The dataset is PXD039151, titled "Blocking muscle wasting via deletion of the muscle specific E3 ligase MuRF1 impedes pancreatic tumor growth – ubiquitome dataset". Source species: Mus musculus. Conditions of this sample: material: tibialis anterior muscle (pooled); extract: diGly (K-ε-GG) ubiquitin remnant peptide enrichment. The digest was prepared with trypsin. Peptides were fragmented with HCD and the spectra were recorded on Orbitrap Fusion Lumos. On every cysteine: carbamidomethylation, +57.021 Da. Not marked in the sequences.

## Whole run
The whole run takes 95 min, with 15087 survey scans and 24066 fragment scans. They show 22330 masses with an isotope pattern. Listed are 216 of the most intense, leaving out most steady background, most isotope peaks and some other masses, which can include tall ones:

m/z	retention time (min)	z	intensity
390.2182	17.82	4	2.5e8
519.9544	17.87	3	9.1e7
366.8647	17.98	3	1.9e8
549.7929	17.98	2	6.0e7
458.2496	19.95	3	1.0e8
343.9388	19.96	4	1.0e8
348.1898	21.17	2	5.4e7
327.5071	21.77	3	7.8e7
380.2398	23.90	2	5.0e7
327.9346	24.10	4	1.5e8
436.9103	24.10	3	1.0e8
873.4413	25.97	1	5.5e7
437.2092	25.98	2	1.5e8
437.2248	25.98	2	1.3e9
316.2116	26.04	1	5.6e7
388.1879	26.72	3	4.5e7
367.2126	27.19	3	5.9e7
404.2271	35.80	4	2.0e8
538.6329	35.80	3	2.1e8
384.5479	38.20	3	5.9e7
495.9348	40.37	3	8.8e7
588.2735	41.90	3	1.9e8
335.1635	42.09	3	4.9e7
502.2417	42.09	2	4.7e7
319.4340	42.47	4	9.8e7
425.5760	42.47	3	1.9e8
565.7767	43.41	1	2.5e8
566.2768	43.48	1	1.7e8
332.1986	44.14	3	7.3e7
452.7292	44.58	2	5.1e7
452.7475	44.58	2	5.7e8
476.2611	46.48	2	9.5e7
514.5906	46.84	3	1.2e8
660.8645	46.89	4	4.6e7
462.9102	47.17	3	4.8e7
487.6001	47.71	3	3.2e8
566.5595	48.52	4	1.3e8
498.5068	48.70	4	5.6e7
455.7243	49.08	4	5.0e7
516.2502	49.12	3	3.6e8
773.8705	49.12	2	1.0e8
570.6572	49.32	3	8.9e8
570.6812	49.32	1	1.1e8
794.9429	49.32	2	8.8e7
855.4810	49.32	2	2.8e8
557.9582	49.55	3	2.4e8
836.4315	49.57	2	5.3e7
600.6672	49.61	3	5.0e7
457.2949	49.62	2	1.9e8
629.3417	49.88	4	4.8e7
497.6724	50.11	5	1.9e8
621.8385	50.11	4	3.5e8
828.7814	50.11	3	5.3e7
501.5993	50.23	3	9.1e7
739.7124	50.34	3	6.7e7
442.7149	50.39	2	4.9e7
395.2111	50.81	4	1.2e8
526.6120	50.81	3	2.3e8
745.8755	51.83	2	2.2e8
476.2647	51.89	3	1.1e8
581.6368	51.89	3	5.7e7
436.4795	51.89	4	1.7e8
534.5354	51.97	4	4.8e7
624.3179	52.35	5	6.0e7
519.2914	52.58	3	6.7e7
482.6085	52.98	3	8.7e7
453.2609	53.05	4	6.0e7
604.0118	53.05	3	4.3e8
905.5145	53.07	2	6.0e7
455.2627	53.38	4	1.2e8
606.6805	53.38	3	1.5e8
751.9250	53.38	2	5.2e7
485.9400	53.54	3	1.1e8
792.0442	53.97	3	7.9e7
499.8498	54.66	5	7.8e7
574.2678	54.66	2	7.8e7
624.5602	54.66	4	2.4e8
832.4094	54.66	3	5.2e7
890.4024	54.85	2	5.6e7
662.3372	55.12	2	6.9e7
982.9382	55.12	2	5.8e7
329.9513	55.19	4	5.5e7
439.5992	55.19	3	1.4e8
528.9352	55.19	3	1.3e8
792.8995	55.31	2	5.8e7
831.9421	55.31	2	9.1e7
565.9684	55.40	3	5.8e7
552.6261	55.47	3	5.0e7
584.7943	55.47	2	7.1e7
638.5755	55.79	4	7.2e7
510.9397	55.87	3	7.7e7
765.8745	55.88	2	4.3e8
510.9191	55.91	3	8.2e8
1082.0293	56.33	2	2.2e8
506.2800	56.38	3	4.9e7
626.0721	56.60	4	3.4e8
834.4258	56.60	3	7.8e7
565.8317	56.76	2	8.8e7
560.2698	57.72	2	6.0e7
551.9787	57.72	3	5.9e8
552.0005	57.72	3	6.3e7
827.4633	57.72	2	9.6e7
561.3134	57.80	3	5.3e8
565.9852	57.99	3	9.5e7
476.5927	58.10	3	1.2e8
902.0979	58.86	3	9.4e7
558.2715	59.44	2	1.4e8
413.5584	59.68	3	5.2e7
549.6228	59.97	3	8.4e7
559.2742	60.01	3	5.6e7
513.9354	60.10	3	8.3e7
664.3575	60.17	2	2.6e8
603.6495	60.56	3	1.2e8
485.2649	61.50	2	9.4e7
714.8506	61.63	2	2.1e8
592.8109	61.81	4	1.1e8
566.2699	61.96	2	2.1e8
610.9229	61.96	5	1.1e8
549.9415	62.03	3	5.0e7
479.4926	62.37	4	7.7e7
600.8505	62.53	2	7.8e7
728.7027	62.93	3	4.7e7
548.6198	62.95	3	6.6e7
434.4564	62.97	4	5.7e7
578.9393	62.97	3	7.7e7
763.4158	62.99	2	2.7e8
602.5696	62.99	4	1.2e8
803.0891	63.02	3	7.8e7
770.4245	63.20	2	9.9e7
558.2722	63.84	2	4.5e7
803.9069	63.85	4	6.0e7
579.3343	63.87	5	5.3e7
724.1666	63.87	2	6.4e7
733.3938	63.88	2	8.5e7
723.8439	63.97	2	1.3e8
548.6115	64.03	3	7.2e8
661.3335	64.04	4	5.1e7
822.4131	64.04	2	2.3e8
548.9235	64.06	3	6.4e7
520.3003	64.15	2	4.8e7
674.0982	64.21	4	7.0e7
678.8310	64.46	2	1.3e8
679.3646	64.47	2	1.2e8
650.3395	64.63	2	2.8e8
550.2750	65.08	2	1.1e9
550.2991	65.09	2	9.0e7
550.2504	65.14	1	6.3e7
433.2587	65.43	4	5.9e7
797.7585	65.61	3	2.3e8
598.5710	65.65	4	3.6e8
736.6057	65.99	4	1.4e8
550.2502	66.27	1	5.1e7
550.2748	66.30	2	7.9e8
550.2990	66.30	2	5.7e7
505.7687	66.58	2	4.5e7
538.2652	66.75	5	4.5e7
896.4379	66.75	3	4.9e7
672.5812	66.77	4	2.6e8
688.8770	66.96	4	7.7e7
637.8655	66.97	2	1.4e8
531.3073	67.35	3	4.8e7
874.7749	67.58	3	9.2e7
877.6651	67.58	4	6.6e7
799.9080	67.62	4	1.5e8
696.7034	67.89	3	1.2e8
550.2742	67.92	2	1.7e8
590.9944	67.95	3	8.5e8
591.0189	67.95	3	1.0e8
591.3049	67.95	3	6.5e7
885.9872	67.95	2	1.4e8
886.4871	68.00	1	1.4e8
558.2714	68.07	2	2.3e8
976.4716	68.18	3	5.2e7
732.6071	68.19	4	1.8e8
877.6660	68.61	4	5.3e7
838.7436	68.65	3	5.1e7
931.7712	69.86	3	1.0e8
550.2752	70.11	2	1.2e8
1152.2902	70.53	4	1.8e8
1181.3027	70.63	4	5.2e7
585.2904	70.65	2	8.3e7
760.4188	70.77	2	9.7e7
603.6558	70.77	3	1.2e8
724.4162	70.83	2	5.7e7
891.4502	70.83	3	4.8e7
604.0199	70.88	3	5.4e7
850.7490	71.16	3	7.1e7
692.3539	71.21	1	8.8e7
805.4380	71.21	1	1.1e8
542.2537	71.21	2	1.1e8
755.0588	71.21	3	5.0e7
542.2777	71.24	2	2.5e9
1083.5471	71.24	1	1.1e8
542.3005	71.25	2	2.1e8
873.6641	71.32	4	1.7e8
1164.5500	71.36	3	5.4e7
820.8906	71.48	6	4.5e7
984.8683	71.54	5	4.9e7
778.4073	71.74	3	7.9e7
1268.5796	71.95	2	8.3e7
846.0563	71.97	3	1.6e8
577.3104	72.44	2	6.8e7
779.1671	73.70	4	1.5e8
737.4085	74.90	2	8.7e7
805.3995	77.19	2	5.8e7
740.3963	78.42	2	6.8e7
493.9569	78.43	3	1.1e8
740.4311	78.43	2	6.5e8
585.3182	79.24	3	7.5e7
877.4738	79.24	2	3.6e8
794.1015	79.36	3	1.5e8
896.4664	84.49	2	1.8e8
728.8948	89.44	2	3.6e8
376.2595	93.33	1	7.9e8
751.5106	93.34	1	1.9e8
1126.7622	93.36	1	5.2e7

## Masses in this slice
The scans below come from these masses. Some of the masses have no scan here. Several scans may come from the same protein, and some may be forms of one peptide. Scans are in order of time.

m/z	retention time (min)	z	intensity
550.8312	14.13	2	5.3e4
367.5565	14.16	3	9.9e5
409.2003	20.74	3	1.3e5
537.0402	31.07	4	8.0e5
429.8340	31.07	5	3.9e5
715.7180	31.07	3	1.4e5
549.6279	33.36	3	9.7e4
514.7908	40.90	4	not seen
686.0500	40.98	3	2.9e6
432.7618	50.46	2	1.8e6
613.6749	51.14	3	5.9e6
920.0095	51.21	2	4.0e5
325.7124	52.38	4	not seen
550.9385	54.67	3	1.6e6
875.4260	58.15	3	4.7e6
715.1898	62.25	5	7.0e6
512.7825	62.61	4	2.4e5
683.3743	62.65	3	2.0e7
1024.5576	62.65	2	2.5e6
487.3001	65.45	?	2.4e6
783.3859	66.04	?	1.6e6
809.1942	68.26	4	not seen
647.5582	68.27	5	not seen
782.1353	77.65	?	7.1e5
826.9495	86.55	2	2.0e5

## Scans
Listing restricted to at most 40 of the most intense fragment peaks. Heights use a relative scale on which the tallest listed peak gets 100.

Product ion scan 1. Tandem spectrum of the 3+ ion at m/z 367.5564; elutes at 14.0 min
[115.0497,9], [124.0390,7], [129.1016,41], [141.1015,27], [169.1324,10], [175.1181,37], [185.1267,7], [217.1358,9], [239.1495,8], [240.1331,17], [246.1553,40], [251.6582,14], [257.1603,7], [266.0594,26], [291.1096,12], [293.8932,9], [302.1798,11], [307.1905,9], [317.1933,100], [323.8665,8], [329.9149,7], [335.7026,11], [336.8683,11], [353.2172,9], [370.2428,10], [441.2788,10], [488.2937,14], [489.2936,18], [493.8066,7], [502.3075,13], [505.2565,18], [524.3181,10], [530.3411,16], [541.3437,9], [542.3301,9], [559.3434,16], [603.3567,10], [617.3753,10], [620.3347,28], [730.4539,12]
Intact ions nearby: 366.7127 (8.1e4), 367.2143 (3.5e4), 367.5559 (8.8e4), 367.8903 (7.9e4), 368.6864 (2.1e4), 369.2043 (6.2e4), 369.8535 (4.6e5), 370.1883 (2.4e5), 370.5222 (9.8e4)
Potential peptides:
1. KQLATK(+114.04)AAR, 0.99
Peak labels: 317.1933: y3, 246.1553: y2, 175.1181: y1, 240.1331: b2-NH3, 524.3181: b5-H2O, 370.2428: b3, 441.2788: b4, 353.2172: b3-NH3, 542.3301: b5, 239.1495: b2-H2O, 257.1603: b2

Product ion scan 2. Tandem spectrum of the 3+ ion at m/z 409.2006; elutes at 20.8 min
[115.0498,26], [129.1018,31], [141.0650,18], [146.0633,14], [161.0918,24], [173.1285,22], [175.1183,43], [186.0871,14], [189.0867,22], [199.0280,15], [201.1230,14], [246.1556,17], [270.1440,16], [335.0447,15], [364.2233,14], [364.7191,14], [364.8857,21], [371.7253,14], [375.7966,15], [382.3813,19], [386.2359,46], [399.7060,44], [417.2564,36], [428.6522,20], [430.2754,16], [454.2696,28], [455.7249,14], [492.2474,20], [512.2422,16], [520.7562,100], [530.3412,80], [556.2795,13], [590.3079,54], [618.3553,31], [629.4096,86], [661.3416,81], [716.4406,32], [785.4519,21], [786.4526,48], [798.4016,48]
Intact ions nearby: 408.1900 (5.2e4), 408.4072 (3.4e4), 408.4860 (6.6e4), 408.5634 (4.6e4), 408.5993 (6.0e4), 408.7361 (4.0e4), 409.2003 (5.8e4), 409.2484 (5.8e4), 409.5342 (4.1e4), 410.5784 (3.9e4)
Potential peptides:
1. GGAGGQHACAIAR, 0.99
Peak labels: 520.7562: y10++, 661.3416: y6, 590.3079: y5, 798.4016: y7, 399.7060: y7++, 175.1183: y1, 115.0498: b2, 492.2474: y9++, 246.1556: y2, 430.2754: y4, 512.2422: y10-NH3++, 186.0871: b3, 556.2795: y11++

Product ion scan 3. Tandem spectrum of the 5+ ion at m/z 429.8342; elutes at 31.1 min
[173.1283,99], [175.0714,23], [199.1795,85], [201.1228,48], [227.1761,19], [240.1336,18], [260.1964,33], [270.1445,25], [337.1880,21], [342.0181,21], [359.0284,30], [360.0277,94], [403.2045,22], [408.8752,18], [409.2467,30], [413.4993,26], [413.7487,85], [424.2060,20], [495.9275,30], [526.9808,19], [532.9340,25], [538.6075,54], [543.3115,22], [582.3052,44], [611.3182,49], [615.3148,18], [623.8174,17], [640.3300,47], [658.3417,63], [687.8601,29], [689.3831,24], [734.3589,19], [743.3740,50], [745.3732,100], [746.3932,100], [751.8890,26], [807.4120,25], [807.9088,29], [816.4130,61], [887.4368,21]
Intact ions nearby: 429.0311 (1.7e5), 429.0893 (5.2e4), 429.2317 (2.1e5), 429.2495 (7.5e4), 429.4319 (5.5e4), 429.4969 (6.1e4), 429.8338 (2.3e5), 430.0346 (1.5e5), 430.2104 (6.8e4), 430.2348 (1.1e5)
Potential peptides:
1. IISSIEQKEENKGGEDKLK, 0.99
Peak labels: 746.3932: y7, 173.1283: internal IS-CO, 199.1795: a2, 816.4130: y14++, 743.3740: y13-NH3++, 611.3182: y16+++, 201.1228: internal IS, 640.3300: y17+++, 582.3052: y15+++, 260.1964: y2, 807.9088: y14-NH3++, 687.8601: y12++, 751.8890: y13++, 807.4120: y14-H2O++, 689.3831: y6, 175.0714: internal SS, 227.1761: b2, 623.8174: y11++

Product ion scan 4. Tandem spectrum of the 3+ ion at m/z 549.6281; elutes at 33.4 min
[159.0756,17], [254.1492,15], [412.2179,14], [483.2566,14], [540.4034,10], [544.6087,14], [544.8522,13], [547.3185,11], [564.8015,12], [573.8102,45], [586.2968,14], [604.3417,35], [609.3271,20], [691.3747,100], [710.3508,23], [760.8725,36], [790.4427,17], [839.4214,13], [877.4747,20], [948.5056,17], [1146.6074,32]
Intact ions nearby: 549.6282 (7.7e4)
Potential peptides:
1. GTGTLAPTASVSGSK(+114.04)AK, 0.98
Peak labels: 691.3747: y6, 573.8102: y11++, 604.3417: y5, 1146.6074: y11, 609.3271: y12++, 877.4747: y8, 948.5056: y9, 790.4427: y7, 159.0756: b2, 483.2566: b6-H2O, 412.2179: b5-H2O, 839.4214: b10-H2O, 564.8015: y11-H2O++, 547.3185: y4

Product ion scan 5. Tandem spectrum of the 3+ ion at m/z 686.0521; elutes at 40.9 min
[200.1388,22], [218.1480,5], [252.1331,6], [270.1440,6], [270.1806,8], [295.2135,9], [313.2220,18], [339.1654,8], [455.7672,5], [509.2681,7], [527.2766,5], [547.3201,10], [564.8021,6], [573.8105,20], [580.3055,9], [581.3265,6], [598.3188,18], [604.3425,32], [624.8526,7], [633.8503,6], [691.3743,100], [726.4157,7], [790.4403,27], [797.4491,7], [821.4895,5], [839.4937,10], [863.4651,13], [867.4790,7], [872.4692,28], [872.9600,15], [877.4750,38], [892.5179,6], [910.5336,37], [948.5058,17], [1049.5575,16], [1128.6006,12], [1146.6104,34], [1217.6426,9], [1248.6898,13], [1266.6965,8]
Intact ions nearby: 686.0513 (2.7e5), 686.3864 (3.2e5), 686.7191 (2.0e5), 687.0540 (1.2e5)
Relative to scan 4, the neutral mass is about 409.27 Da heavier. Recurring here: scan 4's y4, y5, y6, y7, y8, y9, y11 and y11++.
Potential peptides:
1. AKIPGTGTLAPTASVSGSK(+114.04)AK, 0.99
Peak labels: 691.3743: y6, 877.4750: y8, 910.5336: b10, 1146.6104: y11, 604.3425: y5, 872.4692: y18++, 790.4403: y7, 200.1388: b2, 573.8105: y11++, 313.2220: b3, 948.5058: y9, 1049.5575: y10, 863.4651: y18-H2O++, 1248.6898: b14-H2O, 1128.6006: y11-H2O, 839.4937: b9, 547.3201: y4, 295.2135: b3-H2O, 1217.6426: y12, 1266.6965: b14, 624.8526: b14-H2O++, 726.4157: b8, 270.1440: internal APT, 892.5179: b10-H2O, 564.8021: y11-H2O++, 633.8503: b14++, 252.1331: internal APT-H2O, 581.3265: b13-H2O++, 218.1480: y2, 455.7672: b10++, 821.4895: b9-H2O

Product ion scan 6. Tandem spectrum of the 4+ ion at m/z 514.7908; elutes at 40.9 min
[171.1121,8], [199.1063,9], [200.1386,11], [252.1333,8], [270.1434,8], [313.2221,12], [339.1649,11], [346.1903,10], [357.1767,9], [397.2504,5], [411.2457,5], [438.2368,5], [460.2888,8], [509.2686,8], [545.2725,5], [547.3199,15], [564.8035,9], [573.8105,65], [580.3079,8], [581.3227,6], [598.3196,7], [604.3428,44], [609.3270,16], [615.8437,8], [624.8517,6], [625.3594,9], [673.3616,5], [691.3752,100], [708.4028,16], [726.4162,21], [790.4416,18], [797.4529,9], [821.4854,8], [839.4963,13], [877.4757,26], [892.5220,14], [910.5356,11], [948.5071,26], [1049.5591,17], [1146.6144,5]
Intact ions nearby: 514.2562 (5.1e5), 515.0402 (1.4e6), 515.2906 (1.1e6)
Same neutral mass as scan 5, at another charge and at about the same time. Recurring here: scan 5's y5, y6, y7, y8, y9, y10, y11 and y11++.
Potential peptides:
1. AKIPGTGTLAPTASVSGSK(+114.04)AK, 0.99
Peak labels: 691.3752: y6, 573.8105: y11++, 604.3428: y5, 877.4757: y8, 948.5071: y9, 726.4162: b8, 790.4416: y7, 1049.5591: y10, 708.4028: b8-H2O, 609.3270: y12++, 547.3199: y4, 892.5220: b10-H2O, 839.4963: b9, 313.2221: b3, 910.5356: b10, 200.1386: b2, 346.1903: y6++, 357.1767: internal PTAS, 564.8035: y11-H2O++, 625.3594: b7, 199.1063: internal PT, 252.1333: internal APT-H2O, 460.2888: y3, 821.4854: b9-H2O, 171.1121: internal PT-CO, 270.1434: internal APT, 624.8517: b14-H2O++, 1146.6144: y11, 673.3616: y6-H2O, 411.2457: b9-H2O++

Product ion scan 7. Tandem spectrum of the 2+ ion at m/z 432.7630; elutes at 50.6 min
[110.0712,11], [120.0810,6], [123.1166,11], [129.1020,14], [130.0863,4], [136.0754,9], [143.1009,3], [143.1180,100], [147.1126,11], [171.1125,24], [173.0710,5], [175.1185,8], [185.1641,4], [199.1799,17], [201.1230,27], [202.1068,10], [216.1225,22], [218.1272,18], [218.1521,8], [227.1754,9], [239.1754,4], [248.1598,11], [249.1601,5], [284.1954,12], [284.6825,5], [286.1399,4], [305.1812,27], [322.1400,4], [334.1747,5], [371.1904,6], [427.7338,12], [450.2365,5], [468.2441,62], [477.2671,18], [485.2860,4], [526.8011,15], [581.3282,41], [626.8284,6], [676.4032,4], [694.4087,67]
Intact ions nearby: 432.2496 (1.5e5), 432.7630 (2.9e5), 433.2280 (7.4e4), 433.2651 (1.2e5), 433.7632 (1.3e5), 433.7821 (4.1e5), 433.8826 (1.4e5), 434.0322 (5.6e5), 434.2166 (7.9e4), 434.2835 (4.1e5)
Potential peptides:
1. GILLYGTK, 0.95
Peak labels: 143.1180: a2, 694.4087: y6, 468.2441: y4, 581.3282: y5, 305.1812: y3, 171.1125: b2, 199.1799: internal IL-CO, 129.1020: y1-H2O, 284.1954: b3, 147.1126: y1, 248.1598: y2, 227.1754: internal IL, 136.0754: Y immonium, 334.1747: internal LYG, 450.2365: y4-H2O, 130.0863: y1-NH3, 676.4032: y6-H2O, 322.1400: internal YGT

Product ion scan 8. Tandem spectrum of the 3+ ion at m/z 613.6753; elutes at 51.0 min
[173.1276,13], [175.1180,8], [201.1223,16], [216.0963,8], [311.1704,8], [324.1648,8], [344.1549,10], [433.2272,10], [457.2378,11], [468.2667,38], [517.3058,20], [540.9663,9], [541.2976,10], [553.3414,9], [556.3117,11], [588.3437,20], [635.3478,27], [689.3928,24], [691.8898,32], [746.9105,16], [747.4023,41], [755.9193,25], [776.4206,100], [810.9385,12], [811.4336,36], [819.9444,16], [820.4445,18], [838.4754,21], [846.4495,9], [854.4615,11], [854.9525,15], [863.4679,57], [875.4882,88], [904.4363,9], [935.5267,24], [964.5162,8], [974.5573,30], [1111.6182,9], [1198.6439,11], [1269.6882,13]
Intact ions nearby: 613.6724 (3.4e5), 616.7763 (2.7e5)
Potential peptides:
1. LSQQIASHVVSTATQLR, 0.99
Peak labels: 776.4206: y7, 875.4882: y8, 863.4679: y16++, 747.4023: y14-NH3++, 811.4336: y15-NH3++, 691.8898: y13++, 974.5573: y9, 635.3478: y12++, 755.9193: y14++, 689.3928: y6, 517.3058: y4, 588.3437: y5, 820.4445: y15++ isotope, 201.1223: b2, 746.9105: y14-H2O++, 819.9444: y15++, 854.9525: y16-NH3++, 1269.6882: y12, 173.1276: a2, 810.9385: y15-H2O++, 457.2378: b4, 556.3117: y10++, 1198.6439: y11, 854.4615: y16-H2O++, 433.2272: b8++, 344.1549: internal SQQ, 1111.6182: y10, 216.0963: internal SQ, 964.5162: b9, 175.1180: y1, 324.1648: internal SHV, 311.1704: b3-H2O

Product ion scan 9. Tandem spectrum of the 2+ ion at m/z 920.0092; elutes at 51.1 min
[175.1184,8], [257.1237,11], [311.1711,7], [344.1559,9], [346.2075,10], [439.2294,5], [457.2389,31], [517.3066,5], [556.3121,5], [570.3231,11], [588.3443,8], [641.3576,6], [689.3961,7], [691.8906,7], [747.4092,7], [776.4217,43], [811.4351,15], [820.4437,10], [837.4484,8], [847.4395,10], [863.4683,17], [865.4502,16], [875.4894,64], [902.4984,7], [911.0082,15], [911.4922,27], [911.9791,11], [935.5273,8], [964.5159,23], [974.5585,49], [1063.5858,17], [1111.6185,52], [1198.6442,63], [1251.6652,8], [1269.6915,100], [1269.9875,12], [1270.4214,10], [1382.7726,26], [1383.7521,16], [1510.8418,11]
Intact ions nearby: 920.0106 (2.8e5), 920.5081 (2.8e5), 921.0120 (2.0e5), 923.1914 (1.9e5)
Same neutral mass as scan 8, in a different charge state and at about the same time. Recurring here: that scan's y8, y9, y10, y10++, y11, y12, y13++ and y16++.
Potential peptides:
1. LSQQIASHVVSTATQLR, 0.99
Peak labels: 1269.6915: y12, 875.4894: y8, 1198.6442: y11, 1111.6185: y10, 974.5585: y9, 776.4217: y7, 457.2389: b4, 911.4922: precursor-NH3++, 1382.7726: y13, 964.5159: b9, 863.4683: y16++, 1063.5858: b10, 865.4502: b8, 911.0082: precursor-H2O++, 811.4351: y15-NH3++, 257.1237: internal QQ, 1510.8418: y14, 570.3231: b5, 847.4395: b8-H2O, 344.1559: internal SQQ, 1251.6652: b12, 175.1184: y1, 588.3443: y5, 689.3961: y6, 691.8906: y13++, 747.4092: y14-NH3++, 311.1711: b3-H2O, 641.3576: b6, 556.3121: y10++, 439.2294: b4-H2O, 517.3066: y4

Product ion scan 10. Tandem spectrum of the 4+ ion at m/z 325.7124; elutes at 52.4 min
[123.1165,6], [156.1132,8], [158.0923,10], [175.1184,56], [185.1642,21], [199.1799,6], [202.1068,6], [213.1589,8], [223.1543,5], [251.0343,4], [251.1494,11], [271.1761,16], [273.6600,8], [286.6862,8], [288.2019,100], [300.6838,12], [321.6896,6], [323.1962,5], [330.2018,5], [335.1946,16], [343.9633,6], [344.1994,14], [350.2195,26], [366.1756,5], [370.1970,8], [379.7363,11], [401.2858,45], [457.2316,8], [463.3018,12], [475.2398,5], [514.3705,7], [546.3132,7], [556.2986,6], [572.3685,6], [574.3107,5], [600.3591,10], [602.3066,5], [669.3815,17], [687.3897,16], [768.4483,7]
Potential peptides:
1. IVHIHSVIILR, 0.99
Peak labels: 288.2019: y2, 175.1184: y1, 401.2858: y3, 350.2195: b3, 185.1642: a2, 669.3815: b6-H2O, 271.1761: y2-NH3, 335.1946: b6-H2O++, 687.3897: b6, 344.1994: b6++, 463.3018: b4, 300.6838: b5++, 251.1494: internal HI, 600.3591: b5, 158.0923: y1-NH3, 213.1589: b2, 768.4483: b7-H2O, 514.3705: y4, 572.3685: a5, 223.1543: internal HI-CO, 475.2398: internal HIHS

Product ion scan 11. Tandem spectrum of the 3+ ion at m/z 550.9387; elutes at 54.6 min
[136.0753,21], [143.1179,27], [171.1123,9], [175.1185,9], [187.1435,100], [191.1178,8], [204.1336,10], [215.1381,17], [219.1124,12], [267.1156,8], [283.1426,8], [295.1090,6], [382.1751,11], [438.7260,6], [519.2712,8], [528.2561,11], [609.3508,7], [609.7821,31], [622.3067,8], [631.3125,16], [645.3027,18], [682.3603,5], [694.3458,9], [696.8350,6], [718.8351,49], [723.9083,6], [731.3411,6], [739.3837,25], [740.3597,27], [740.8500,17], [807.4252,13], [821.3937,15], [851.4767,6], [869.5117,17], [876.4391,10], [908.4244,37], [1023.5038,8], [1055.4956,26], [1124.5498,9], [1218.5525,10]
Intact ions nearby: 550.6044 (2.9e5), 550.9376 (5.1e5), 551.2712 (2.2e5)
Potential peptides:
1. TIFAYFSGSKDTEGK, 0.99
Peak labels: 187.1435: a2, 718.8351: y13++, 908.4244: y9, 609.7821: y11++, 1055.4956: y10, 136.0753: Y immonium, 645.3027: y12++, 215.1381: b2, 821.3937: y8, 219.1124: internal FA, 528.2561: y10++, 382.1751: internal FAY, 204.1336: y2, 1218.5525: y11, 191.1178: internal FA-CO

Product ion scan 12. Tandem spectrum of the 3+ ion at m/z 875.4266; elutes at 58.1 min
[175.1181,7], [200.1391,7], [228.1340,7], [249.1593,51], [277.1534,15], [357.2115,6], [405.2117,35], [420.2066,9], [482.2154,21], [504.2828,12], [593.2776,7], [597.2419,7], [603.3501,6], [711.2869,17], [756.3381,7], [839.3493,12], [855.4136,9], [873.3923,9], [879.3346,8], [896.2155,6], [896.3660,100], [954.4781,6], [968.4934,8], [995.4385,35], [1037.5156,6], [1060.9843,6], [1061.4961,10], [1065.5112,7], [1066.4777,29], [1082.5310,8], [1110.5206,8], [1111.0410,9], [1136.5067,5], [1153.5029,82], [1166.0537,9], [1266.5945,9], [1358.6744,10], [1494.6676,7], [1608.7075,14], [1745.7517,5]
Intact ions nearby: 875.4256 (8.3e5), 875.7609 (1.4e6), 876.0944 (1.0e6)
Potential peptides:
1. YIQVVYLHNNNISAVGQNDFCR, 0.99
Peak labels: 896.3660: y7, 1153.5029: y10, 249.1593: a2, 995.4385: y8, 405.2117: b3, 1066.4777: y9, 482.2154: y3, 711.2869: y5, 277.1534: b2, 1608.7075: y14, 504.2828: b4, 839.3493: y6, 1358.6744: b11, 1166.0537: y20-NH3++, 1266.5945: y11, 873.3923: y15++, 1110.5206: y19++, 879.3346: y7-NH3, 200.1391: internal QV-CO, 175.1181: y1, 597.2419: y4, 1494.6676: y13, 228.1340: internal QV, 1060.9843: y18++, 603.3501: b5, 1745.7517: y15

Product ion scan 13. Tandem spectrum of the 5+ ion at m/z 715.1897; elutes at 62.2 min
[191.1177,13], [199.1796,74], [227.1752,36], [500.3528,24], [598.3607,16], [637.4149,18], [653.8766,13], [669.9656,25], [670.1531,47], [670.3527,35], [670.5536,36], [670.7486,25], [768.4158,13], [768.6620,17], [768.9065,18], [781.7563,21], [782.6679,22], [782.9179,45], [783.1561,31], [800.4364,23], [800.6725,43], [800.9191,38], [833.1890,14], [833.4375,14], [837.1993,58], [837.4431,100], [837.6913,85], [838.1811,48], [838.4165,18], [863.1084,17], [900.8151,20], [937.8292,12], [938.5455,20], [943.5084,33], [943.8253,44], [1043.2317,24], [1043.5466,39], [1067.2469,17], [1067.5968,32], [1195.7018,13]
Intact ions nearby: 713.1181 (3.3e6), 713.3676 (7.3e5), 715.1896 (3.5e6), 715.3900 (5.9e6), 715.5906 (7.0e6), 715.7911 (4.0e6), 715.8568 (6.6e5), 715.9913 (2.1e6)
Potential peptides:
1. LIFAGK(+114.04)QLEDGRTLSDYNIQKESTLHLVLR, 0.90
Peak labels: 199.1796: a2, 227.1752: b2, 943.5084: y24+++, 1043.2317: y26+++, 500.3528: y4, 781.7563: y20+++, 900.8151: y23+++, 637.4149: y5, 863.1084: y22+++, 598.3607: y10++, 653.8766: y11-NH3++, 1195.7018: y10

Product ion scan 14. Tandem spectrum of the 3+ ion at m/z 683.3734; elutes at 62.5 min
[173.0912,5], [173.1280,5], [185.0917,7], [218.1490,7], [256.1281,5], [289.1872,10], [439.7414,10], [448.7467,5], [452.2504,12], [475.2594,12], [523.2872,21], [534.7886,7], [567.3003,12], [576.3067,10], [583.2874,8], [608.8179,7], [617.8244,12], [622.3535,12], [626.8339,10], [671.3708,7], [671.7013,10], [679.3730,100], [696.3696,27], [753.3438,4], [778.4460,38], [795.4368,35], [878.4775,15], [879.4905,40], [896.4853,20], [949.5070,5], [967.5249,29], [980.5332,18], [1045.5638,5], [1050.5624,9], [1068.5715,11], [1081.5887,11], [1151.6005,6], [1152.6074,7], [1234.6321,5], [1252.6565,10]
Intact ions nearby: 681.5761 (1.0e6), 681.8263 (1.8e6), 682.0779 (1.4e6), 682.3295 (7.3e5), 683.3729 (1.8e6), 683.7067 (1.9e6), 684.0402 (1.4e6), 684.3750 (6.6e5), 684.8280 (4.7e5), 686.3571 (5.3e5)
Potential peptides:
1. KGFSYLVTATTTVGVAYAAK, 0.99
Peak labels: 679.3730: y7, 879.4905: y9, 778.4460: y8, 795.4368: b7, 967.5249: b9, 696.3696: b6, 523.2872: y5, 896.4853: b8, 980.5332: y10, 878.4775: b8-H2O, 452.2504: y4, 622.3535: y6, 475.2594: b9-H2O++, 1081.5887: y11, 1068.5715: b10, 1252.6565: b12-H2O, 289.1872: y3, 439.7414: b8-H2O++, 626.8339: b12-H2O++, 576.3067: b11-H2O++, 1050.5624: b10-H2O, 583.2874: b5, 534.7886: b10++, 1152.6074: b11-H2O isotope, 218.1490: y2, 1151.6005: b11-H2O, 949.5070: b9-H2O, 448.7467: b8++, 173.0912: internal TA

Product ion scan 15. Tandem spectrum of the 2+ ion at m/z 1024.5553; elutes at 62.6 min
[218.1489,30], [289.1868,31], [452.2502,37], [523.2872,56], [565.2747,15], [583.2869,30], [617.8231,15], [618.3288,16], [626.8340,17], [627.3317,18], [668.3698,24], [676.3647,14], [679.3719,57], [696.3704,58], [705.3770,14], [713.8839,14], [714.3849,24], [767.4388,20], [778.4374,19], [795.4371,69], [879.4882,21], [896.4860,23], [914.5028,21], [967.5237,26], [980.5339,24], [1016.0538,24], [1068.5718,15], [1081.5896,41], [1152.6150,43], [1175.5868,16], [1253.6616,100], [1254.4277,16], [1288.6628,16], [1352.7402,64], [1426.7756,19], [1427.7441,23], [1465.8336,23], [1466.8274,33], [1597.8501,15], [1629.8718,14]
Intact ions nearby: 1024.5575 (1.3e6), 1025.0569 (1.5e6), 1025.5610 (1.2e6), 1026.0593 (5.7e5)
The same neutral mass as scan 14, in a different charge state and at about the same time. Shared peaks include that scan's y3, y4, y5, y7, y8, y9, y10 and y11.
Potential peptides:
1. KGFSYLVTATTTVGVAYAAK, 0.99
Peak labels: 1253.6616: y13, 795.4371: b7, 1352.7402: y14, 696.3704: b6, 679.3719: y7, 523.2872: y5, 1152.6150: y12, 1081.5896: y11, 452.2502: y4, 1466.8274: y15 isotope, 289.1868: y3, 218.1489: y2, 583.2869: b5, 967.5237: b9, 980.5339: y10, 1016.0538: precursor-NH3++, 668.3698: y14-NH3++, 714.3849: b14++ isotope, 1465.8336: y15, 896.4860: b8, 879.4882: y9, 767.4388: a7, 1426.7756: b14, 778.4374: y8, 627.3317: y13++, 626.8340: b12-H2O++, 618.3288: y13-H2O++, 1068.5718: b10, 565.2747: b5-H2O, 705.3770: b14-NH3++, 676.3647: b13-H2O++, 713.8839: b14++

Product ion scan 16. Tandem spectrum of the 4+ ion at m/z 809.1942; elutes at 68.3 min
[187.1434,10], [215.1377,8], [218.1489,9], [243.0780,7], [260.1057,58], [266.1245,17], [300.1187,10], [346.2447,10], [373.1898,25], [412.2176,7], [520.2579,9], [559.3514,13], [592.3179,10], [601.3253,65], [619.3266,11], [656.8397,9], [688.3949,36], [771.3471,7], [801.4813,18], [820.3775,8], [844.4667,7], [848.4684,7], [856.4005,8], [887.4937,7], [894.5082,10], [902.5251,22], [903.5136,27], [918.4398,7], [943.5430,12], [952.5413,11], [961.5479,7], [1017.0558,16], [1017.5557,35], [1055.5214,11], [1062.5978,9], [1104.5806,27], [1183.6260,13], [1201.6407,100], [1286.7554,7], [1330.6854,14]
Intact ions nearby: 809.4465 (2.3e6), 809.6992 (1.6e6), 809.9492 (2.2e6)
Potential peptides:
1. MQIFVKTLTGKTITLEVEPSDTIENVKAK, 0.99
Peak labels: 1201.6407: y11, 601.3253: y11++, 260.1057: b2, 688.3949: y6, 1017.5557: y9, 1104.5806: y10, 373.1898: b3, 902.5251: y8, 801.4813: y7, 1017.0558: b18++, 1330.6854: y12, 1183.6260: y11-H2O, 559.3514: y5, 943.5430: b8-H2O, 952.5413: b17++, 619.3266: b5, 300.1187: internal PSD, 187.1434: internal TL-CO, 346.2447: y3, 592.3179: y11-H2O++, 894.5082: b16-NH3++, 656.8397: y12-H2O++, 218.1489: y2, 520.2579: b4, 1062.5978: b9, 215.1377: internal TL, 961.5479: b8, 848.4684: b7, 243.0780: b2-NH3

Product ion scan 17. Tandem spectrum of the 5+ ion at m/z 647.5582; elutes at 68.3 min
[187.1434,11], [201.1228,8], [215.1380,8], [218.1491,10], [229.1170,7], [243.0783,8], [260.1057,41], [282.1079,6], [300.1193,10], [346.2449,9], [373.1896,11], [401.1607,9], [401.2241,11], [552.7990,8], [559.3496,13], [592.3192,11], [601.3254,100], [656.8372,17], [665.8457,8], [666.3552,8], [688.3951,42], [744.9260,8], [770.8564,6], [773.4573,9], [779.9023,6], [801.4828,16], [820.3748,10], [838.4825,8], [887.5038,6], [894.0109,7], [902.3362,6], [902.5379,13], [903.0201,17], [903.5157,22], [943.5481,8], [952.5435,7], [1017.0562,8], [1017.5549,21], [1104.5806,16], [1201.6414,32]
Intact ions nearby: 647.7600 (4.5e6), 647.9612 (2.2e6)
Same neutral mass as scan 16, in a different charge state and at about the same time. Shared peaks include scan 16's y5, y6, y7, y8, y9, y10, y11 and y11++.
Potential peptides:
1. MQIFVKTLTGKTITLEVEPSDTIENVKAK, 0.99
Peak labels: 601.3254: y11++, 688.3951: y6, 260.1057: b2, 1201.6414: y11, 903.5157: b16++ isotope, 1017.5549: y9, 656.8372: y12-H2O++, 903.0201: b16++, 1104.5806: y10, 801.4828: y7, 902.5379: y8, 559.3496: y5, 401.2241: y11+++, 373.1896: b3, 187.1434: internal TL-CO, 592.3192: y11-H2O++, 300.1193: internal PSD, 218.1491: y2, 346.2449: y3, 215.1380: internal TL, 665.8457: y12++, 943.5481: b8-H2O, 1017.0562: b18++, 243.0783: b2-NH3, 552.7990: y10++, 838.4825: b15++, 201.1228: y2-NH3, 952.5435: b17++, 229.1170: internal EV, 894.0109: b16-H2O++, 282.1079: internal PSD-H2O, 779.9023: y14++

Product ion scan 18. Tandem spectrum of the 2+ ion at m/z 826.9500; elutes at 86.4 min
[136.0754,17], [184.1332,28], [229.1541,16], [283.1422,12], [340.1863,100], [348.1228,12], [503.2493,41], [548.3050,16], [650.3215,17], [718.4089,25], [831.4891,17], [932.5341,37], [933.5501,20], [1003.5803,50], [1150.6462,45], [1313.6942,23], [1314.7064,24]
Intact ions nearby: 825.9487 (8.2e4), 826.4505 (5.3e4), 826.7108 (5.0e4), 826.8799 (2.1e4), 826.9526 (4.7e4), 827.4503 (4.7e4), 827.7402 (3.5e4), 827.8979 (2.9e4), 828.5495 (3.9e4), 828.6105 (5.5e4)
Potential peptides: no confident match

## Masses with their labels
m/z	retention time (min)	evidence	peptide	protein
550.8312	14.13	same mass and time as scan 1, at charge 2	KQLATK(+114.04)AAR	H3-3a (or a close relative)
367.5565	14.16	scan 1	KQLATK(+114.04)AAR	H3-3a (or a close relative)
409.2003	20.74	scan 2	GGAGGQHACAIAR	Oplah
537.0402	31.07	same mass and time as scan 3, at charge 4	IISSIEQKEENKGGEDKLK	Ywhae
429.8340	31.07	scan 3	IISSIEQKEENKGGEDKLK	Ywhae
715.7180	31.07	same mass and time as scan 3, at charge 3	IISSIEQKEENKGGEDKLK	Ywhae
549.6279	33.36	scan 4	GTGTLAPTASVSGSK(+114.04)AK	Rtn2
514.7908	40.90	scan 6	AKIPGTGTLAPTASVSGSK(+114.04)AK	Rtn2
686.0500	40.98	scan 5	AKIPGTGTLAPTASVSGSK(+114.04)AK	Rtn2
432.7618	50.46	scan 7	GILLYGTK	Acadvl
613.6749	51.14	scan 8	LSQQIASHVVSTATQLR	Rtn2
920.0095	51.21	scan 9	LSQQIASHVVSTATQLR	Rtn2
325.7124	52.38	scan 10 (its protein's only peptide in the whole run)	IVHIHSVIILR	Brcc3dc (or a close relative) (rests on one peptide)
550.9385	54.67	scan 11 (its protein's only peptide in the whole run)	TIFAYFSGSKDTEGK	Txndc17 (rests on one peptide)
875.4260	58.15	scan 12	YIQVVYLHNNNISAVGQNDFCR	Dcn
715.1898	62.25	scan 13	LIFAGK(+114.04)QLEDGRTLSDYNIQKESTLHLVLR	Rps27a (or a close relative)
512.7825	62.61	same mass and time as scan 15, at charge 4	KGFSYLVTATTTVGVAYAAK	Uqcrfs1
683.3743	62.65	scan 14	KGFSYLVTATTTVGVAYAAK	Uqcrfs1
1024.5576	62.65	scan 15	KGFSYLVTATTTVGVAYAAK	Uqcrfs1
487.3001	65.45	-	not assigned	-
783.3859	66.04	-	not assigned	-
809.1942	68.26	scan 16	MQIFVKTLTGKTITLEVEPSDTIENVKAK	Rps27a (or a close relative)
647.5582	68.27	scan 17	MQIFVKTLTGKTITLEVEPSDTIENVKAK	Rps27a (or a close relative)
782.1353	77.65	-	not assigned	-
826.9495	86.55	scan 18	not assigned	-

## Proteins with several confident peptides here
- Scans 4, 5, 6, 8 and 9: 3 peptides of Reticulon-2 (Rtn2, O70622). These scans cover residues 358-374 and 449-469 of its 471 residues.
- Scans 13, 16 and 17: 2 peptides of Ubiquitin-ribosomal protein eS31 fusion protein (Rps27a, P62983). These scans cover residues 1-29 and 43-72 of its 156 residues. Each could also come from a close relative.